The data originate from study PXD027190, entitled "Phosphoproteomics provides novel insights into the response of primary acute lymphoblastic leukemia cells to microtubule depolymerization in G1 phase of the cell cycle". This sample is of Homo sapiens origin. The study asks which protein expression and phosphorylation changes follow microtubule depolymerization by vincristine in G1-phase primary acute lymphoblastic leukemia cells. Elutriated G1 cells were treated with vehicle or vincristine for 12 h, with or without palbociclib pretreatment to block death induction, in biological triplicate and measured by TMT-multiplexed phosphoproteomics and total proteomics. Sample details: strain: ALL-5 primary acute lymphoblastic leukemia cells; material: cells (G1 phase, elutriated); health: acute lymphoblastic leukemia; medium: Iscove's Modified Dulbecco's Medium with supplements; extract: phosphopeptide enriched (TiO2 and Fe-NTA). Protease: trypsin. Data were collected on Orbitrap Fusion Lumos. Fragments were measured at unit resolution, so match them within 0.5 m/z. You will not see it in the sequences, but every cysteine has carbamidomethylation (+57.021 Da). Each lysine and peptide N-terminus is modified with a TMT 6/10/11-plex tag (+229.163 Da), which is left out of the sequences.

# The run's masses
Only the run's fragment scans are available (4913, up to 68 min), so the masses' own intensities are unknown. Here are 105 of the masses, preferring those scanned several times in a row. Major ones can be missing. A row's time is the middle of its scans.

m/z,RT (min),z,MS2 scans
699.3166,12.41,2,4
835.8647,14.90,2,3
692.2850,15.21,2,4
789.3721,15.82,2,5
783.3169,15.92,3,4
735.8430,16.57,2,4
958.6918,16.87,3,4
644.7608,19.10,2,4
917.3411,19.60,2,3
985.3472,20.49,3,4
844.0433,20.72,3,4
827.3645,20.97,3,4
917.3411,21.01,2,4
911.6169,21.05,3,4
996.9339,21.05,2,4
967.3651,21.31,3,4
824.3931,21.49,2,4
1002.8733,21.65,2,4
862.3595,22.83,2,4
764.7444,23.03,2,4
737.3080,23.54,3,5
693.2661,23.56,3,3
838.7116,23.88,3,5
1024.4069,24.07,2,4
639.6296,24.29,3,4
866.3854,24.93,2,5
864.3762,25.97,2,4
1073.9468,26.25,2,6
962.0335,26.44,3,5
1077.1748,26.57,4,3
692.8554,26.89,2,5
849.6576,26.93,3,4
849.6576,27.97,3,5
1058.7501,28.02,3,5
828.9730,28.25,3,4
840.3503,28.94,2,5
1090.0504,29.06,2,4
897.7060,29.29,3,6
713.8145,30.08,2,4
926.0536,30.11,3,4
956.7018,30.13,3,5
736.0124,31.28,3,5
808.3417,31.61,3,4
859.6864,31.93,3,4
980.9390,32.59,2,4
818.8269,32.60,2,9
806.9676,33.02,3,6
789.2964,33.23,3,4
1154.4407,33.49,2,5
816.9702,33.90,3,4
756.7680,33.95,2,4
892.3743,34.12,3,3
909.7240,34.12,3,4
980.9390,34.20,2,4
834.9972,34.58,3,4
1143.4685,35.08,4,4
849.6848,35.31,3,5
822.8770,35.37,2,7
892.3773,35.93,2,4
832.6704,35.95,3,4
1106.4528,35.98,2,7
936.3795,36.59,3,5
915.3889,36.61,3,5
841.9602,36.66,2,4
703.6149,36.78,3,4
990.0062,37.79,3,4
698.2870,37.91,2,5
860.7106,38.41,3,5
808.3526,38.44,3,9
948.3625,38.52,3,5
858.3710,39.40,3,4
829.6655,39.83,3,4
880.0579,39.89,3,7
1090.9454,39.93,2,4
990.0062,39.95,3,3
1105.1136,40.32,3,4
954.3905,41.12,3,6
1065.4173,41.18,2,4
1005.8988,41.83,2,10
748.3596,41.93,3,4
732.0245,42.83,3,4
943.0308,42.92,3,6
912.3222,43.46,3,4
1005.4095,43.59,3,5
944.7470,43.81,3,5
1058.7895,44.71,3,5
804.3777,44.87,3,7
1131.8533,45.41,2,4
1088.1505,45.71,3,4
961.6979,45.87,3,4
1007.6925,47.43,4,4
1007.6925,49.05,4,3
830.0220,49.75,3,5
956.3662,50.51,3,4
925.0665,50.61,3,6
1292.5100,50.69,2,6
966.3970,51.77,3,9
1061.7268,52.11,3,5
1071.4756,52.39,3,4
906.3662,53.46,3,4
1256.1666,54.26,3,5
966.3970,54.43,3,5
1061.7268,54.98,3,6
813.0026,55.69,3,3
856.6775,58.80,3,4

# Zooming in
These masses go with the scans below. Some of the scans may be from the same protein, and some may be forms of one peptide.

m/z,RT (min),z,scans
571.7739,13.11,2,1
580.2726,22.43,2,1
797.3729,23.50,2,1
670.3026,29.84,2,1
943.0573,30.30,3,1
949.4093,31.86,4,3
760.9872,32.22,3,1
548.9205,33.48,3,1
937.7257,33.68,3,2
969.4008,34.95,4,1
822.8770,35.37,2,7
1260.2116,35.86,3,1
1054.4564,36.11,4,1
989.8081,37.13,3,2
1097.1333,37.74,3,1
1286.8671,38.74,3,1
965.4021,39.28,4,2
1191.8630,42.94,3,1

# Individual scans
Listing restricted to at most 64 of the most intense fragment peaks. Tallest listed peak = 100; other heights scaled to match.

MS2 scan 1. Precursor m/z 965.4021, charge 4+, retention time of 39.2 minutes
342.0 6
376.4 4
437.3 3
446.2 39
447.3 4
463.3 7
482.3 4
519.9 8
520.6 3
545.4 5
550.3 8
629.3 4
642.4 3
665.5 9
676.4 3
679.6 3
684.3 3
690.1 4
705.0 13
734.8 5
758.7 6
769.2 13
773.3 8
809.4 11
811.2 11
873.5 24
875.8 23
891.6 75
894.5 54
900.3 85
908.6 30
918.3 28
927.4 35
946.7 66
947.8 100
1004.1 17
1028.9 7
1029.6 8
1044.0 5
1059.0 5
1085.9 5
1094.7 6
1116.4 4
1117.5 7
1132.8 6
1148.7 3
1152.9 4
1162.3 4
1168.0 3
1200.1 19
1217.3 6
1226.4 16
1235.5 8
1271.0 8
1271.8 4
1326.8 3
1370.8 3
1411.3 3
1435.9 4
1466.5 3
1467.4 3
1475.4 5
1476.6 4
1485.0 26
Peak labels:
376.4 y1 +K
463.3 y2 +S
550.3 y3 +S
665.5 y4 +D
891.6 y6 +PE
519.9 y7^2+ +F
705.0 y11^2+
769.2 y12^2+ +Q
1044.0 y17^2+
1094.7 y18^2+ +T
1226.4 b20^2+
1411.3 b24^2+
1485.0 b25^2+ +F
873.5 y6-H2O
1235.5 b9-H2O
1326.8 b23-H3PO4^2+
1435.9 b25-H3PO4^2+
446.2 y6^2+ or y2-NH3
Leading candidate: T[Phospho]DSFSSMTSDSDTTS[Phospho]PTGQQPSDAFPEDSSK
Reliability: 15%
Runners-up: TDSFS[Phospho]SMTSDSDTTS[Phospho]PTGQQPSDAFPEDSSK (10%); TDSFSS[Phospho]MTSDSDTTS[Phospho]PTGQQPSDAFPEDSSK (10%); TDS[Phospho]FSSMTSDSDTTS[Phospho]PTGQQPSDAFPEDSSK (10%)
Localization is not certain.
Source protein: Rho GTPase-activating protein 25 (ARHGAP25, P42331), if the peptide is right

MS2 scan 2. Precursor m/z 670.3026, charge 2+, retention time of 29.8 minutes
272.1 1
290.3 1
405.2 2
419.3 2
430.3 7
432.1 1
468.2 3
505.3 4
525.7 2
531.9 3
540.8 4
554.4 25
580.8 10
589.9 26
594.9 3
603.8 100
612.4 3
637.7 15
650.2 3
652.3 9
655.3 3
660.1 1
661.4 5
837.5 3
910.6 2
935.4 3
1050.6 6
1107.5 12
Peak labels:
290.3 y3 +GVD
405.2 y4 +D
910.6 y8
430.3 b2 +AE
655.3 b4 +PQ
935.4 b6 +S[Phospho]L
1050.6 b7 +D
1107.5 b8 +G
272.1 y3-H2O
637.7 b4-H2O
837.5 b6-H3PO4
661.4 p-H2O^2+
Leading candidate: AEPQS[Phospho]LDGVD
Reliability: 99%
Source protein: Glutamine-dependent NAD(+) synthetase (NADSYN1, Q6IA69)

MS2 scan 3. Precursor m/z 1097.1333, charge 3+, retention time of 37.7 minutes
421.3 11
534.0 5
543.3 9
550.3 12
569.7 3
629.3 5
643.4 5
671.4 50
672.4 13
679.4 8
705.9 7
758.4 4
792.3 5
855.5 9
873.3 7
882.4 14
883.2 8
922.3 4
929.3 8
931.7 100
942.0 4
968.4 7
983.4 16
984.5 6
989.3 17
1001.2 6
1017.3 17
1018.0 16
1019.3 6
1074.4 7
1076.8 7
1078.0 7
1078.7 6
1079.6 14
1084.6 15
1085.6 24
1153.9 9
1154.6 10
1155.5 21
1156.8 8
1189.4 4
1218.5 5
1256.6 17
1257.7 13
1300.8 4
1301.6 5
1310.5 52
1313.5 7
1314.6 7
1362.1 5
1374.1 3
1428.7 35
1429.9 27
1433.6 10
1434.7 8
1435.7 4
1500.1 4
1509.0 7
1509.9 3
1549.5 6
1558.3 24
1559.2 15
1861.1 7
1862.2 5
Peak labels:
421.3 y3 +FVR
550.3 y4 +E
679.4 y5 +E
792.3 y6 +L
1074.4 y8 +S[Phospho]D
1189.4 y9 +D
1433.6 y11 +DE
931.7 y15^2+
989.3 y16^2+ +D
1017.3 y17^2+ +G
1153.9 y20^2+ +TAT
1218.5 y21^2+ +Q
1310.5 y23^2+ +PS
1374.1 y24^2+ +Q
543.3 b5
671.4 b6 +Q
983.4 b9 +PSQ
1084.6 b10 +T
1155.5 b11 +A
1256.6 b12 +T
1428.7 b14 +GD
1558.3 b28^2+
882.4 y15-H3PO4^2+
922.3 y15-H2O^2+
968.4 y17-H3PO4^2+
705.9 b14-H2O^2+
643.4 a6
855.5 b8 or b17-H2O^2+
672.4 b6 M+1
984.5 b9 M+1
1257.7 b12 M+1
1429.9 b14 M+1
1434.7 y11 M+1
Leading candidate: AGGGAQPSQTATGDPSDEDEDS[Phospho]DLEEFVR
Reliability: 98%
Source protein: UV-stimulated scaffold protein A (UVSSA, Q2YD98)

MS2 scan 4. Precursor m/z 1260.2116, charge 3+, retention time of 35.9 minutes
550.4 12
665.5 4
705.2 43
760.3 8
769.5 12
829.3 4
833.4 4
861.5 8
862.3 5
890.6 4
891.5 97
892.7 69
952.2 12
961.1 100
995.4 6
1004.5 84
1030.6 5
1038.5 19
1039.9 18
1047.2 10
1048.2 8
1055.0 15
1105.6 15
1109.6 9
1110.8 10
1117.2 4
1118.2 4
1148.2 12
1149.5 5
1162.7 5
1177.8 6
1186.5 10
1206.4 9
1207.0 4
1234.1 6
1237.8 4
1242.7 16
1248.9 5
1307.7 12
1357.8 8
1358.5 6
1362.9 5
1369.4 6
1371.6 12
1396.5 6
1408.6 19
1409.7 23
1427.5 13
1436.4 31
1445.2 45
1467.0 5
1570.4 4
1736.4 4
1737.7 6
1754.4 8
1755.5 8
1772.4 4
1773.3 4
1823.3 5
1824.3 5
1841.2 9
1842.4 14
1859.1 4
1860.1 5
Peak labels:
550.4 y3 +SSK
665.5 y4 +D
891.5 y6 +PE
1038.5 y7 +F
1109.6 y8 +A
1408.6 y11 +PSD
705.2 y11^2+
861.5 y14^2+ +GQQ
1162.7 y20^2+
1206.4 y21^2+ +S
1357.8 y24^2+ +TSD
1467.0 y26^2+ +SM
760.3 b4
1570.4 b12
829.3 b5-H2O
892.7 y6 M+1
Leading candidate: TDS[Phospho]FSSMTSDSDTTSPTGQQPSDAFPEDSSK
Reliability: 60%
Runners-up: TDSFS[Phospho]SMTSDSDTTSPTGQQPSDAFPEDSSK (15%); TDSFSS[Phospho]MTSDSDTTSPTGQQPSDAFPEDSSK (10%); T[Phospho]DSFSSMTSDSDTTSPTGQQPSDAFPEDSSK (5%)
Localization is not certain.
Source protein: Rho GTPase-activating protein 25 (ARHGAP25, P42331)

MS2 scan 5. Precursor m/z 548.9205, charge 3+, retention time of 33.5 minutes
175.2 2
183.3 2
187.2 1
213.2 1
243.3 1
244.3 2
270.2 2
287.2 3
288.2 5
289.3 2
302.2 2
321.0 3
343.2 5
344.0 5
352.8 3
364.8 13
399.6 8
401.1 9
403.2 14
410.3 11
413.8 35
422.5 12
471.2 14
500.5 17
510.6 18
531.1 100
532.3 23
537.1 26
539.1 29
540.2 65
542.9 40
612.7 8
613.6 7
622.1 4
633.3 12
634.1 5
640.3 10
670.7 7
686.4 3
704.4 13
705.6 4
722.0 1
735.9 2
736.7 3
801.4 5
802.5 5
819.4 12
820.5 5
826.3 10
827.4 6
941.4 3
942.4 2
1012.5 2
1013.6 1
Peak labels:
288.2 y2 +LR
403.2 y3 +D
532.3 y4 +E
633.3 y5 +T
704.4 y6 +A
352.8 y6^2+
819.4 y7 +D
410.3 y7^2+
640.3 b4
826.3 b5 +W
413.8 b5^2+
941.4 b6 +D
471.2 b6^2+
1012.5 b7 +A
735.9 b11^2+
801.4 y7-H2O
401.1 y7-H2O^2+
364.8 b5-H3PO4^2+
422.5 b6-H3PO4^2+
612.7 b9-H2O^2+
542.9 p-H2O^3+
634.1 y5 M+1
820.5 y7 M+1
827.4 b5 M+1
942.4 b6 M+1
1013.6 b7 M+1
Leading candidate: SS[Phospho]VGWDATEDLR
Reliability: 50%
Runners-up: S[Phospho]SVGWDATEDLR (45%)
Localization is not certain.
Source protein: Rho GTPase-activating protein 25 (ARHGAP25, P42331)

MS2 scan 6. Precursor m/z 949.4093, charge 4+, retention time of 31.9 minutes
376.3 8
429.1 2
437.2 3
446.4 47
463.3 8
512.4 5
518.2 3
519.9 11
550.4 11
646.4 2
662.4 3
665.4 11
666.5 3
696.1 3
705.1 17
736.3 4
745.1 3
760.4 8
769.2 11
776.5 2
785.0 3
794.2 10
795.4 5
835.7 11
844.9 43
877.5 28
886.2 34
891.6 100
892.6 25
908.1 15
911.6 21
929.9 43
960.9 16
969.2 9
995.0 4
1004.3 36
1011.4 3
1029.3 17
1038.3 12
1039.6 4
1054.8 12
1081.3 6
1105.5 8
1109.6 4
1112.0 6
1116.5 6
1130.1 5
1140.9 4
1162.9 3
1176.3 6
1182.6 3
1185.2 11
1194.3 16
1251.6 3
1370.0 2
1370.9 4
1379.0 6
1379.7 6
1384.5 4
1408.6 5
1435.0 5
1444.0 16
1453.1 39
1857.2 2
Peak labels:
376.3 y1 +K
463.3 y2 +S
550.4 y3 +S
665.4 y4 +D
891.6 y6 +PE
1038.3 y7 +F
519.9 y7^2+
1109.6 y8 +A
1408.6 y11 +PSD
705.1 y11^2+
769.2 y12^2+ +Q
960.9 y16^2+
1004.3 y17^2+ +S
1054.8 y18^2+ +T
1105.5 y19^2+ +T
1162.9 y20^2+ +D
760.4 b4
1182.6 b8
1384.5 b10 +SD
1130.1 b19^2+
1194.3 b20^2+ +Q
776.5 y5-H2O
662.4 b4-H3PO4
1251.6 b9-H2O
1185.2 b20-H2O^2+
446.4 y6^2+ or y2-NH3
794.2 y5 or b12^2+
1444.0 b25-H2O^2+ or b25-NH3^2+
666.5 y4 M+1
892.6 y6 M+1
Leading candidate: T[Phospho]DSFSSM[Oxidation]TSDSDTTSPTGQQPSDAFPEDSSK
Reliability: 40%
Runners-up: TDS[Phospho]FSSM[Oxidation]TSDSDTTSPTGQQPSDAFPEDSSK (30%); TDSFS[Phospho]SM[Oxidation]TSDSDTTSPTGQQPSDAFPEDSSK (15%); TDSFSS[Phospho]M[Oxidation]TSDSDTTSPTGQQPSDAFPEDSSK (10%)
Localization is not certain.
Source protein: Rho GTPase-activating protein 25 (ARHGAP25, P42331)

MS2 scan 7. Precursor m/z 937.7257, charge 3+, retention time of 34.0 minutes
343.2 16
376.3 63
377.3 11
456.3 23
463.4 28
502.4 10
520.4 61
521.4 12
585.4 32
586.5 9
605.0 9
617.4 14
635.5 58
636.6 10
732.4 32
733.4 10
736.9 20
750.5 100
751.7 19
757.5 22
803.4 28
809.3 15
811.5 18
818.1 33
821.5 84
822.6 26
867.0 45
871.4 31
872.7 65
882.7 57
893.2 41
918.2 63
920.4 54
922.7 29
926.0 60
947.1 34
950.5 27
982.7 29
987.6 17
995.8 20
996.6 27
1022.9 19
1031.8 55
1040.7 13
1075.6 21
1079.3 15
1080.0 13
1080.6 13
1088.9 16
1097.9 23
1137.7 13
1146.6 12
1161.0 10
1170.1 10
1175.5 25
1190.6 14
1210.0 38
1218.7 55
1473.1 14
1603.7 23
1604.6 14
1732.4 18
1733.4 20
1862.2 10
Peak labels:
376.3 y1 +K
463.4 y2 +S
520.4 y3 +G
635.5 y4 +D
750.5 y5 +D
821.5 y6 +A
950.5 y7 +E
605.0 y9^2+ +EE
811.5 y12^2+ +S[Phospho]DM
343.2 b1 +I
456.3 b2 +L
585.4 b3 +E
757.5 b5 +GD
871.4 b6 +N
1075.6 b8 +GM[Oxidation]
1190.6 b9 +D
736.9 b11^2+ +S[Phospho]D
1603.7 b12 +M
867.0 b13^2+ +E
995.8 b15^2+ +EE
1031.8 b16^2+ +A
1088.9 b17^2+ +D
1146.6 b18^2+ +D
1218.7 b20^2+ +GS
502.4 y3-H2O
617.4 y4-H2O
732.4 y5-H2O
818.1 b13-H3PO4^2+
882.7 b14-H3PO4^2+
947.1 b15-H3PO4^2+
982.7 b16-H3PO4^2+
1080.0 b17-H2O^2+
1137.7 b18-H2O^2+
377.3 y1 M+1
521.4 y3 M+1
586.5 b3 M+1
636.6 y4 M+1
751.7 y5 M+1
822.6 y6 M+1
1604.6 b12 M+1
Leading candidate: ILEGDNGM[Oxidation]DS[Phospho]DMEEEADDGSK
Reliability: 95%
Source protein: Caspase activity and apoptosis inhibitor 1 (CAAP1, Q9H8G2)

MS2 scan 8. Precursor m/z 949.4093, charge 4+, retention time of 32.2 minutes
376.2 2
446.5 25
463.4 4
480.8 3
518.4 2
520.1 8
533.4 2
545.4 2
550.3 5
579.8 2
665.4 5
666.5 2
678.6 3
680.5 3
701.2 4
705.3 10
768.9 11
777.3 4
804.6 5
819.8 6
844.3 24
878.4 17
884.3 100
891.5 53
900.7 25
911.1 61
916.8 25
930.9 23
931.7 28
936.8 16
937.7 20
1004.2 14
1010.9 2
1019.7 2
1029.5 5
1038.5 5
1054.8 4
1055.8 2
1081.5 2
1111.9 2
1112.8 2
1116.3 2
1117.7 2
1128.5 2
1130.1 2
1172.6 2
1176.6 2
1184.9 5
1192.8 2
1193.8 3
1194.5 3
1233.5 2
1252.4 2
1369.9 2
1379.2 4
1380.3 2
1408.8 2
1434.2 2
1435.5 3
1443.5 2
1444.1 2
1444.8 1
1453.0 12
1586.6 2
Peak labels:
376.2 y1 +K
463.4 y2 +S
550.3 y3 +S
665.4 y4 +D
891.5 y6 +PE
446.5 y6^2+
1038.5 y7 +F
705.3 y11^2+
768.9 y12^2+ +Q
1004.2 y17^2+
680.5 b4
1081.5 b7 +S[Phospho]SM[Oxidation]
1586.6 b12
844.3 b13^2+ +T
1130.1 b19^2+
1379.2 b24^2+
1453.0 b25^2+ +F
1184.9 b20-H2O^2+
666.5 y4 M+1
Leading candidate: TDSFS[Phospho]SM[Oxidation]TSDSDTTSPTGQQPSDAFPEDSSK
Reliability: 35%
Runners-up: TDSFSS[Phospho]M[Oxidation]TSDSDTTSPTGQQPSDAFPEDSSK (25%); TDSFSSM[Oxidation]TS[Phospho]DSDTTSPTGQQPSDAFPEDSSK (10%); TDSFSSM[Oxidation]TSDS[Phospho]DTTSPTGQQPSDAFPEDSSK (10%)
Localization is not certain.
Source protein: Rho GTPase-activating protein 25 (ARHGAP25, P42331)

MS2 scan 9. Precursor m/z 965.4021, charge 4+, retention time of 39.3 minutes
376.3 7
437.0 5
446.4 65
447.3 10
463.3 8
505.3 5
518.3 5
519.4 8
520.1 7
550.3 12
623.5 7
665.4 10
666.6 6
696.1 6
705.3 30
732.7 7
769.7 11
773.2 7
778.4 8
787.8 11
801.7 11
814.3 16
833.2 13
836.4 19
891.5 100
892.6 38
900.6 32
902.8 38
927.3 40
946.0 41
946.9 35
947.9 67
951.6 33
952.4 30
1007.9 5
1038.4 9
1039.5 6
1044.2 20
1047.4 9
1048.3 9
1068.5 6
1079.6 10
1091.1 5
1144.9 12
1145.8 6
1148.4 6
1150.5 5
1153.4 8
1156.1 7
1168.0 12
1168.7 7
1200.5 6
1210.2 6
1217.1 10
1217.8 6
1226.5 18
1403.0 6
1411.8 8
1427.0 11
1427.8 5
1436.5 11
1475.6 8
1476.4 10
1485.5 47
Peak labels:
376.3 y1 +K
463.3 y2 +S
550.3 y3 +S
665.4 y4 +D
891.5 y6 +PE
1038.4 y7 +F
833.2 y13^2+
1044.2 y17^2+
1144.9 y19^2+ +TT
446.4 b2 +TD
951.6 y16-H2O^2+
836.4 b6-H3PO4
1047.4 b7-H2O
1068.5 b8-H3PO4
1148.4 b8-H2O
1217.1 b20-H2O^2+
1475.6 b25-H2O^2+
447.3 b2 M+1
666.6 y4 M+1
892.6 y6 M+1
1039.5 y7 M+1
Leading candidate: TDS[Phospho]FSSMTSDSDTTS[Phospho]PTGQQPSDAFPEDSSK
Reliability: 10%
Runners-up: TDSFS[Phospho]SMTSDSDTTS[Phospho]PTGQQPSDAFPEDSSK (10%); T[Phospho]DSFSSMTSDSDTTS[Phospho]PTGQQPSDAFPEDSSK (10%); TDSFSS[Phospho]MTSDSDTTS[Phospho]PTGQQPSDAFPEDSSK (5%)
Localization is not certain.
Source protein: Rho GTPase-activating protein 25 (ARHGAP25, P42331), if the peptide is right

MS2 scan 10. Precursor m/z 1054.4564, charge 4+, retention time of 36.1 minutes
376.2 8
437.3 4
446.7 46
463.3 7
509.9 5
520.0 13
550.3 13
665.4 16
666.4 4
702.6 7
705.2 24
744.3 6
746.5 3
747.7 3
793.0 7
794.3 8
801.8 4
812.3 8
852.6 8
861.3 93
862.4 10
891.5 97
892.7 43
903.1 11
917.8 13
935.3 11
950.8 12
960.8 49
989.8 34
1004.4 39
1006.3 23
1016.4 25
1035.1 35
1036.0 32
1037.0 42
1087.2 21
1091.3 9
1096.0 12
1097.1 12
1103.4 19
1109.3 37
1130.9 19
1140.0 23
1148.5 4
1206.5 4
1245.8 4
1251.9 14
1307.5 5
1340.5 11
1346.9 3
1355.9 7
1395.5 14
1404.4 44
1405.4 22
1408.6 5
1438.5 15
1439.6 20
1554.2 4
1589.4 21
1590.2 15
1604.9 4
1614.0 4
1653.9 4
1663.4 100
Peak labels:
376.2 y1 +K
463.3 y2 +S
550.3 y3 +S
665.4 y4 +D
794.3 y5 +E
891.5 y6 +P
446.7 y6^2+
520.0 y7^2+ +F
1408.6 y11
705.2 y11^2+
960.8 y16^2+
1346.9 y23^2+
1340.5 b22^2+
1404.4 b23^2+ +Q
1589.4 b27^2+
1206.5 y9-H2O
1035.1 y17-H2O^2+
1096.0 y19-H3PO4^2+
509.9 b7-H3PO4^2+
1016.4 b17-H3PO4^2+
1614.0 b28-H3PO4^2+
1653.9 b28-H2O^2+
1395.5 b23-H2O^2+ or b23-NH3^2+
666.4 y4 M+1
Leading candidate: ISRTDS[Phospho]FSSMTSDSDTTS[Phospho]PTGQQPSDAFPEDSSK
Reliability: 15%
Runners-up: ISRTDS[Phospho]FSS[Phospho]MTSDSDTTSPTGQQPSDAFPEDSSK (5%); ISRTDS[Phospho]FS[Phospho]SMTSDSDTTSPTGQQPSDAFPEDSSK (5%); ISRTDSFSS[Phospho]MTSDSDTTS[Phospho]PTGQQPSDAFPEDSSK (5%)
Localization is not certain.
Source protein: Rho GTPase-activating protein 25 (ARHGAP25, P42331), if the peptide is right

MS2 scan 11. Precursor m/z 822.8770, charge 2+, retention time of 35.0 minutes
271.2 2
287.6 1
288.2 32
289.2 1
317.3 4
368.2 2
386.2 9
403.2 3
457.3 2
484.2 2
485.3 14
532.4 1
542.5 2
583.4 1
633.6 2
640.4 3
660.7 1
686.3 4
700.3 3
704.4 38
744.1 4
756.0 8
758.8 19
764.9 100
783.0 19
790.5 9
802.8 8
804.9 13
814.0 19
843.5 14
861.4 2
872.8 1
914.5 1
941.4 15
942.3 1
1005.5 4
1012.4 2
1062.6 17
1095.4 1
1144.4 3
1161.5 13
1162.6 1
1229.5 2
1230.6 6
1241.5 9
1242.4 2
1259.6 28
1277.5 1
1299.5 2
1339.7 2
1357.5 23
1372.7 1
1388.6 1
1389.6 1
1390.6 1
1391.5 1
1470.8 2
Peak labels:
288.2 y2 +LR
403.2 y3 +D
704.4 y6 +ATE
1005.5 y8 +WD
1062.6 y9 +G
1161.5 y10 +V
317.3 b1 +S
484.2 b2 +S[Phospho]
640.4 b4 +VG
941.4 b6 +WD
1012.4 b7 +A
1357.5 b10 +TED
686.3 y6-H2O
1230.6 y11-H3PO4
485.3 b3-H3PO4
542.5 b4-H3PO4
843.5 b6-H3PO4
914.5 b7-H3PO4
1259.6 b10-H3PO4
1339.7 b10-H2O
1372.7 b11-H3PO4
386.2 b2-H3PO4 or y3-NH3
814.0 p-H2O^2+
942.3 b6 M+1
1162.6 y10 M+1
Leading candidate: SS[Phospho]VGWDATEDLR
Reliability: 95%
Source protein: Rho GTPase-activating protein 25 (ARHGAP25, P42331)

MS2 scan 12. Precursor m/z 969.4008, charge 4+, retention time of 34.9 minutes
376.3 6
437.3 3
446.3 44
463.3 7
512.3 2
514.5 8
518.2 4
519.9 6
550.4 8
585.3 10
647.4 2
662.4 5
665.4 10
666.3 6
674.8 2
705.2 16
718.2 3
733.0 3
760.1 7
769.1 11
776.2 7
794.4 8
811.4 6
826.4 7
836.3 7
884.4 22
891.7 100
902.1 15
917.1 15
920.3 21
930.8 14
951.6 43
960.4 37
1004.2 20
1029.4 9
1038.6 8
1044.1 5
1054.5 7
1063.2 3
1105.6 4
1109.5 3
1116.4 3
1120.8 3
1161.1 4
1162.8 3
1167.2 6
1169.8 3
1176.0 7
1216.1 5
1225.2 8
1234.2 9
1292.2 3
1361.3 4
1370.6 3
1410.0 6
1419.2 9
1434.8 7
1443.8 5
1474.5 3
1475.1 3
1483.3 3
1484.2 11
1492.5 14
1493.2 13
Peak labels:
376.3 y1 +K
463.3 y2 +S
550.4 y3 +S
665.4 y4 +D
794.4 y5 +E
891.7 y6 +P
1038.6 y7 +F
519.9 y7^2+
705.2 y11^2+
769.1 y12^2+ +Q
960.4 y16^2+
1004.2 y17^2+ +S
1054.5 y18^2+ +T
1162.8 y20^2+ +DT
884.4 b13^2+
1234.2 b20^2+
1419.2 b24^2+
647.4 y4-H2O
951.6 y16-H2O^2+
662.4 b4-H3PO4
1161.1 b19-H2O^2+
1225.2 b20-H2O^2+
1443.8 b25-H3PO4^2+
585.3 a3
446.3 y6^2+ or y2-NH3
1492.5 b26-H3PO4^2+ or b25^2+
Leading candidate: T[Phospho]DSFS[Phospho]SM[Oxidation]TSDSDTTSPTGQQPSDAFPEDSSK
Reliability: 15%
Runners-up: T[Phospho]DSFSSM[Oxidation]TS[Phospho]DSDTTSPTGQQPSDAFPEDSSK (15%); T[Phospho]DSFSS[Phospho]M[Oxidation]TSDSDTTSPTGQQPSDAFPEDSSK (10%); TDS[Phospho]FS[Phospho]SM[Oxidation]TSDSDTTSPTGQQPSDAFPEDSSK (5%)
Localization is not certain.
Source protein: Rho GTPase-activating protein 25 (ARHGAP25, P42331), if the peptide is right

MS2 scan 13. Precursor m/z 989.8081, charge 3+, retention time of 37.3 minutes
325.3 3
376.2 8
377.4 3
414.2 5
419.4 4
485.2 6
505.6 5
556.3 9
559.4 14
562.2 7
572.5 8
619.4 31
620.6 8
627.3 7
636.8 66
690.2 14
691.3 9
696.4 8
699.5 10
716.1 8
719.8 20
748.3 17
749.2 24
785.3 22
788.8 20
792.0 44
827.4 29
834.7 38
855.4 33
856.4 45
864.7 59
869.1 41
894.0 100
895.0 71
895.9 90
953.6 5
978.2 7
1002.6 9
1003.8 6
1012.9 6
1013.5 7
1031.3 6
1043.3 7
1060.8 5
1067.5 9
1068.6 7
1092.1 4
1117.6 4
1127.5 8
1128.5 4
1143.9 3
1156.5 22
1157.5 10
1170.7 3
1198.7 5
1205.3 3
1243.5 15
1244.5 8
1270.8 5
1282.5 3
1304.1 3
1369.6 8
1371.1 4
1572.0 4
Peak labels: nothing assigned
Leading candidate: none found

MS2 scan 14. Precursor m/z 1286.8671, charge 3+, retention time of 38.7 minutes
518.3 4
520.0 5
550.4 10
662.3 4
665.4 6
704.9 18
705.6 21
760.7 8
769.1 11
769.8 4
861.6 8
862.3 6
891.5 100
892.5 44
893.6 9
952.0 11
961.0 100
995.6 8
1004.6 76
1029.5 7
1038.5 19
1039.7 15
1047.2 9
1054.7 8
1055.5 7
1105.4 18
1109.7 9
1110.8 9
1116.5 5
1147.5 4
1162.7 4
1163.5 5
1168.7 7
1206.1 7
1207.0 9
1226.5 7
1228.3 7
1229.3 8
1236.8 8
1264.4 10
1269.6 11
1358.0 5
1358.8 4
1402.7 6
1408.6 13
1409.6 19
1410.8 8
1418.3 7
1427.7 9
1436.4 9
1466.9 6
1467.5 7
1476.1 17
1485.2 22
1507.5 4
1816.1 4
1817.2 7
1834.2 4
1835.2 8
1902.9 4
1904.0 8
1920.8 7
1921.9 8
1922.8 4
Peak labels:
550.4 y3 +SSK
665.4 y4 +D
891.5 y6 +PE
1038.5 y7 +F
520.0 y7^2+
1109.7 y8 +A
1408.6 y11 +PSD
704.9 y11^2+
769.1 y12^2+ +Q
861.6 y14^2+ +GQ
1054.7 y18^2+
1105.4 y19^2+ +T
1162.7 y20^2+ +D
1206.1 y21^2+ +S
1466.9 y26^2+
1902.9 y16-NH3
662.3 b4-H3PO4
1507.5 a11
892.5 y6 M+1
1039.7 y7 M+1
Leading candidate: TDS[Phospho]FS[Phospho]SMTSDSDTTSPTGQQPSDAFPEDSSK
Reliability: 15%
Runners-up: TDS[Phospho]FSS[Phospho]MTSDSDTTSPTGQQPSDAFPEDSSK (15%); TDSFS[Phospho]S[Phospho]MTSDSDTTSPTGQQPSDAFPEDSSK (15%)
Localization is not certain.
Source protein: Rho GTPase-activating protein 25 (ARHGAP25, P42331), if the peptide is right

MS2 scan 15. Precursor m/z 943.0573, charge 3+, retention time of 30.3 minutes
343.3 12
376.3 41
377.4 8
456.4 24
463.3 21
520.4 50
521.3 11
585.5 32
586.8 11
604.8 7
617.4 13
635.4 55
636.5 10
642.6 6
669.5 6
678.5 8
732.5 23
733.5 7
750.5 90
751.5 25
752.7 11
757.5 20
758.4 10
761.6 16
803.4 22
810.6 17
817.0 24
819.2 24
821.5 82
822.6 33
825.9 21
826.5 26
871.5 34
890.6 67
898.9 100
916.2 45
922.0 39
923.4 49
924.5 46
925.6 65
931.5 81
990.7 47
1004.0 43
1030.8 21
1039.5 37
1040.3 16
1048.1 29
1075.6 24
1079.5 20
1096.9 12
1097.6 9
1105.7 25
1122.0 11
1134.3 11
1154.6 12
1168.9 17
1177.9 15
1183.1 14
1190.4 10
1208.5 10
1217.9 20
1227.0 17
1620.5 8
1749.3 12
Against scan 7, this peptide measures about 15.99 Da heavier. The peaks in common include scan 7's b8, y1, y2, y3, y4, y5, y6 and y9^2+. Moved by the same mass, divided by the ion's charge: that scan's b15^2+ to 1004.0, b16^2+ to 1039.5, b17^2+ to 1096.9, b18^2+ to 1154.6, y12^2+ to 819.2.
Peak labels:
376.3 y1 +K
463.3 y2 +S
520.4 y3 +G
635.4 y4 +D
750.5 y5 +D
821.5 y6 +A
1079.5 y8 +EE
1208.5 y9 +E
604.8 y9^2+
678.5 y10^2+ +M[Oxidation]
819.2 y12^2+ +S[Phospho]D
1122.0 y18^2+
343.3 b1 +I
456.4 b2 +L
585.5 b3 +E
642.6 b4 +G
757.5 b5 +D
871.5 b6 +N
1075.6 b8 +GM[Oxidation]
1004.0 b15^2+
1039.5 b16^2+ +A
1096.9 b17^2+ +D
1154.6 b18^2+ +D
1183.1 b19^2+ +G
617.4 y4-H2O
803.4 y6-H2O
669.5 y10-H2O^2+
1620.5 y12-NH3
761.6 b12-H3PO4^2+
825.9 b13-H3PO4^2+
890.6 b14-H3PO4^2+
990.7 b16-H3PO4^2+
1048.1 b17-H3PO4^2+
1105.7 b18-H3PO4^2+
1134.3 b19-H3PO4^2+
810.6 b12^2+ or y12-H2O^2+
377.4 y1 M+1
521.3 y3 M+1
636.5 y4 M+1
751.5 y5 M+1
758.4 b5 M+1
822.6 y6 M+1
Leading candidate: ILEGDNGM[Oxidation]DS[Phospho]DM[Oxidation]EEEADDGSK
Reliability: 99%
Source protein: Caspase activity and apoptosis inhibitor 1 (CAAP1, Q9H8G2)

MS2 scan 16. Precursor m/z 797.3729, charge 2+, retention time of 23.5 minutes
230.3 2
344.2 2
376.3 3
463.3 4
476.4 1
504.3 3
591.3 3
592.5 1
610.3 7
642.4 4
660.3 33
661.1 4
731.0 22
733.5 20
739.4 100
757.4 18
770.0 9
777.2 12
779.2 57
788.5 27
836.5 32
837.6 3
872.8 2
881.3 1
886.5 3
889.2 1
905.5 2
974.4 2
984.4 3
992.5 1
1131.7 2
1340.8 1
Peak labels:
376.3 y1 +K
463.3 y2 +S
610.3 y3 +F
739.4 y4 +E
836.5 y5 +P
344.2 b1 +N
504.3 b2 +C
591.3 b3 +S
984.4 b6 +S[Phospho]PE
905.5 y6-H3PO4
992.5 y7-H3PO4
660.3 b4-H3PO4
757.4 b5-H3PO4
886.5 b6-H3PO4
788.5 p-H2O^2+
661.1 b4-H3PO4 M+1
837.6 y5 M+1
Leading candidate: NCSS[Phospho]PEFSK
Reliability: 98%
Source protein: Copine-1 (CPNE1, Q99829)

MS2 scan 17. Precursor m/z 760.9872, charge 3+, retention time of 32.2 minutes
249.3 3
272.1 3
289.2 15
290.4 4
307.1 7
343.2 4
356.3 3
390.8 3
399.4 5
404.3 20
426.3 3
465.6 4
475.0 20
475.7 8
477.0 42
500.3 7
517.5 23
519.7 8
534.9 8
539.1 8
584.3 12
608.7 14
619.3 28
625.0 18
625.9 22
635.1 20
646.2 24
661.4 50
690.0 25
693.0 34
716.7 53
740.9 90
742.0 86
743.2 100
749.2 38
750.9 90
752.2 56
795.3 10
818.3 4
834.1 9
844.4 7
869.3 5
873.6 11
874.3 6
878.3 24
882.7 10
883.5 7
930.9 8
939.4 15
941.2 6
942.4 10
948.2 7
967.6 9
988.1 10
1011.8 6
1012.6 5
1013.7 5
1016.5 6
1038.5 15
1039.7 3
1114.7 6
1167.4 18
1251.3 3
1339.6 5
Peak labels:
289.2 y2 +NR
404.3 y3 +D
517.5 y4 +L
646.2 y5 +E
942.4 y7 +S[Phospho]E
693.0 y12^2+
795.3 b5
1038.5 b8 +TAA
1167.4 b9 +E
584.3 b9^2+
635.1 b10^2+ +T
1339.6 b11 +A
818.3 b13^2+ +S[Phospho]E
882.7 b14^2+ +E
272.1 y2-NH3
500.3 y4-NH3
844.4 y7-H3PO4
1016.5 y9-H3PO4
608.7 y11-H3PO4^2+
878.3 b6-H2O
625.9 b10-H2O^2+
661.4 b11-H2O^2+
834.1 b14-H3PO4^2+
948.2 b16-H3PO4^2+
988.1 b16-H2O^2+
939.4 b15^2+ or a7
Leading candidate: TES[Phospho]PATAAETAS[Phospho]EELDNR
Reliability: 95%
Source protein: Structural maintenance of chromosomes protein 4 (SMC4, Q9NTJ3)

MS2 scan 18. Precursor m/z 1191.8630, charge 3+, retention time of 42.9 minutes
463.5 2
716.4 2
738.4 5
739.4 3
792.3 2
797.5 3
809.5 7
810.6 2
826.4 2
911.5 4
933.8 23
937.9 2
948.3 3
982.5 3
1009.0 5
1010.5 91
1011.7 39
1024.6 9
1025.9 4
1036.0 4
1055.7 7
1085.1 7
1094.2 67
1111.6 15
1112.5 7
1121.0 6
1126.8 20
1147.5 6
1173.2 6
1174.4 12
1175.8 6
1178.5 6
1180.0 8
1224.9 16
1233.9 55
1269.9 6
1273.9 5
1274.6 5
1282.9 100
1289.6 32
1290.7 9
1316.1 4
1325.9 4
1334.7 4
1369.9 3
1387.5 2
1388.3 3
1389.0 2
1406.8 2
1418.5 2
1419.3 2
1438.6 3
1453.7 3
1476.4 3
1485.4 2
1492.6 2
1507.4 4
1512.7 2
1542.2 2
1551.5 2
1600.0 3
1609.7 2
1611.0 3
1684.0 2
Peak labels:
463.5 y2 +SK
738.4 y4 +CD
809.5 y5 +A
1024.6 y7 +SQ
1111.6 y8 +S
1453.7 y12
933.8 y16^2+
1094.2 y19^2+ +PGS[Phospho]
1282.9 y22^2+ +PS[Phospho]L
797.5 b5
911.5 b6 +N
1010.5 b7 +V
1274.6 b9 +PS[Phospho]
1085.1 y19-H2O^2+
1289.6 b10-H3PO4
1126.8 b20-H3PO4^2+
1507.4 b27-H3PO4^2+
1233.9 y21^2+ or y22-H3PO4^2+
810.6 y5 M+1
1011.7 b7 M+1
1112.5 y8 M+1
1290.7 b10-H3PO4 M+1
Leading candidate: TSTYDNVPS[Phospho]LPGS[Phospho]PGEEASALSSQACDSK
Reliability: 95%
Source protein: Rho GTPase-activating protein 25 (ARHGAP25, P42331)

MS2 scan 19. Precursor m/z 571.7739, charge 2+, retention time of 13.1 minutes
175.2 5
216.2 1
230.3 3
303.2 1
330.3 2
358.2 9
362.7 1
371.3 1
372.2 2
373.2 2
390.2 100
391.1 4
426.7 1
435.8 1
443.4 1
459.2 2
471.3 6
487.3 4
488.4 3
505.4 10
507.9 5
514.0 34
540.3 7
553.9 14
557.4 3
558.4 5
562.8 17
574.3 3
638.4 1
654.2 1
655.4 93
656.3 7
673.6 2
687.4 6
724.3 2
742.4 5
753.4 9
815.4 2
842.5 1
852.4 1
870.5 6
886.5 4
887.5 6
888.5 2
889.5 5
Peak labels:
175.2 y1 +R
390.2 y3 +SQ
505.4 y4 +D
358.2 b1 +Q
471.3 b2 +L
753.4 b4 +S[Phospho]D
372.2 y3-H2O
487.3 y4-H2O
574.3 y5-H3PO4
687.4 y6-H3PO4
540.3 b3-H3PO4
655.4 b4-H3PO4
742.4 b5-H3PO4
870.5 b6-H3PO4
330.3 a1
562.8 p-H2O^2+
391.1 y3 M+1
656.3 b4-H3PO4 M+1
Leading candidate: QLS[Phospho]DSQR
Reliability: 95%
Source protein: Rho GTPase-activating protein 25 (ARHGAP25, P42331)

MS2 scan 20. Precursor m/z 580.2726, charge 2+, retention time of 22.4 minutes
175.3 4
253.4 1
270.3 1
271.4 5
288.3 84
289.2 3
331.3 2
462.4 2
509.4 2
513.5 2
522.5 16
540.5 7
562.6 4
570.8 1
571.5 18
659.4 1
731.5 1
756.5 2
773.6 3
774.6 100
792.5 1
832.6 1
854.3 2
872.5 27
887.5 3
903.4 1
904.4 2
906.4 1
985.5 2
Peak labels:
175.3 y1 +R
288.3 y2 +L
331.3 b1 +T
462.4 b2 +M
872.5 b5 +S[Phospho]QD
985.5 b6 +L
271.4 y2-NH3
731.5 y6-H3PO4
659.4 b4-H3PO4
774.6 b5-H3PO4
887.5 b6-H3PO4
571.5 p-H2O^2+
Leading candidate: TMS[Phospho]QDLR
Reliability: 99%
Source protein: Rho GTPase-activating protein 25 (ARHGAP25, P42331)

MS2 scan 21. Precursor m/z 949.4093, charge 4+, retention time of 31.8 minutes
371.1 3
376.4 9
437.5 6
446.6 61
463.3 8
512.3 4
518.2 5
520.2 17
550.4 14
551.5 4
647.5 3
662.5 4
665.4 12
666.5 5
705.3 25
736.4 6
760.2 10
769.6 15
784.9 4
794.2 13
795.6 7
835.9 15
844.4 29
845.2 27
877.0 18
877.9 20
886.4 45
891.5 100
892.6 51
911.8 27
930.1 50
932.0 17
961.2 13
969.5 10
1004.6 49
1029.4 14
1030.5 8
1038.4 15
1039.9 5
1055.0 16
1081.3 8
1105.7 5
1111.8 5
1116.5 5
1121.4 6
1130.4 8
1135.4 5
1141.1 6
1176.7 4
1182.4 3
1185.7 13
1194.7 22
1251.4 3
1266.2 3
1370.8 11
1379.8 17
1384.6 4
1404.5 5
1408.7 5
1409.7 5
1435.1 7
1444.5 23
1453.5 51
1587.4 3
Peak labels:
376.4 y1 +K
463.3 y2 +S
550.4 y3 +S
665.4 y4 +D
891.5 y6 +PE
446.6 y6^2+
1038.4 y7 +F
520.2 y7^2+
1408.7 y11
911.8 y15^2+
760.2 b4
1182.4 b8
1384.6 b10 +SD
844.4 b13^2+ +SDT
662.5 b4-H3PO4
1453.5 b11-H2O
794.2 y5 or b12^2+
551.5 y3 M+1
666.5 y4 M+1
892.6 y6 M+1
1409.7 y11 M+1
Leading candidate: T[Phospho]DSFSSM[Oxidation]TSDSDTTSPTGQQPSDAFPEDSSK
Reliability: 25%
Runners-up: TDS[Phospho]FSSM[Oxidation]TSDSDTTSPTGQQPSDAFPEDSSK (25%); TDSFS[Phospho]SM[Oxidation]TSDSDTTSPTGQQPSDAFPEDSSK (15%); TDSFSS[Phospho]M[Oxidation]TSDSDTTSPTGQQPSDAFPEDSSK (10%)
Localization is not certain.
Source protein: Rho GTPase-activating protein 25 (ARHGAP25, P42331), if the peptide is right

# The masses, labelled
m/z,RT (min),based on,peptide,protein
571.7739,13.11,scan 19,QLS[Phospho]DSQR,ARHGAP25
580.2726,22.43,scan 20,TMS[Phospho]QDLR,ARHGAP25
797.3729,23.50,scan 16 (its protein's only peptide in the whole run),NCSS[Phospho]PEFSK,CPNE1 (rests on one peptide)
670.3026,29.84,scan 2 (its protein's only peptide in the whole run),AEPQS[Phospho]LDGVD,NADSYN1 (rests on one peptide)
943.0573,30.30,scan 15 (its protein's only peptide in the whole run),ILEGDNGM[Oxidation]DS[Phospho]DM[Oxidation]EEEADDGSK,CAAP1 (rests on one peptide)
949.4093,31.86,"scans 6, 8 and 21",T[Phospho]DSFSSM[Oxidation]TSDSDTTSPTGQQPSDAFPEDSSK (site uncertain),ARHGAP25
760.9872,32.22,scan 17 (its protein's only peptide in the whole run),TES[Phospho]PATAAETAS[Phospho]EELDNR,SMC4 (rests on one peptide)
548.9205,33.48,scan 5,SS[Phospho]VGWDATEDLR (site uncertain),ARHGAP25
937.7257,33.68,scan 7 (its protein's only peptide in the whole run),ILEGDNGM[Oxidation]DS[Phospho]DMEEEADDGSK,CAAP1 (rests on one peptide)
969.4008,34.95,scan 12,T[Phospho]DSFS[Phospho]SM[Oxidation]TSDSDTTSPTGQQPSDAFPEDSSK (only a guess),"ARHGAP25, if the peptide is right"
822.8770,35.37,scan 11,SS[Phospho]VGWDATEDLR,ARHGAP25
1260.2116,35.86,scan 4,TDS[Phospho]FSSMTSDSDTTSPTGQQPSDAFPEDSSK (site uncertain),ARHGAP25
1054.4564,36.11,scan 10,ISRTDS[Phospho]FSSMTSDSDTTS[Phospho]PTGQQPSDAFPEDSSK (only a guess),"ARHGAP25, if the peptide is right"
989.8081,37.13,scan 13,not assigned,-
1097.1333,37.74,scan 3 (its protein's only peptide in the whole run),AGGGAQPSQTATGDPSDEDEDS[Phospho]DLEEFVR,UVSSA (rests on one peptide)
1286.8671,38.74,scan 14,TDS[Phospho]FS[Phospho]SMTSDSDTTSPTGQQPSDAFPEDSSK (only a guess),"ARHGAP25, if the peptide is right"
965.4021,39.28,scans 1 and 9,T[Phospho]DSFSSMTSDSDTTS[Phospho]PTGQQPSDAFPEDSSK (only a guess),"ARHGAP25, if the peptide is right"
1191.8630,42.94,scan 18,TSTYDNVPS[Phospho]LPGS[Phospho]PGEEASALSSQACDSK,ARHGAP25

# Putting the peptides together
- Scans 4, 5, 6, 8, 11, 18, 19 and 20: 5 peptides of Rho GTPase-activating protein 25 (ARHGAP25, P42331). These scans cover residues 378-389, 393-423 and 485-527 of its 645 residues. Scans 1, 9, 10, 12, 14 and 21 may belong here too.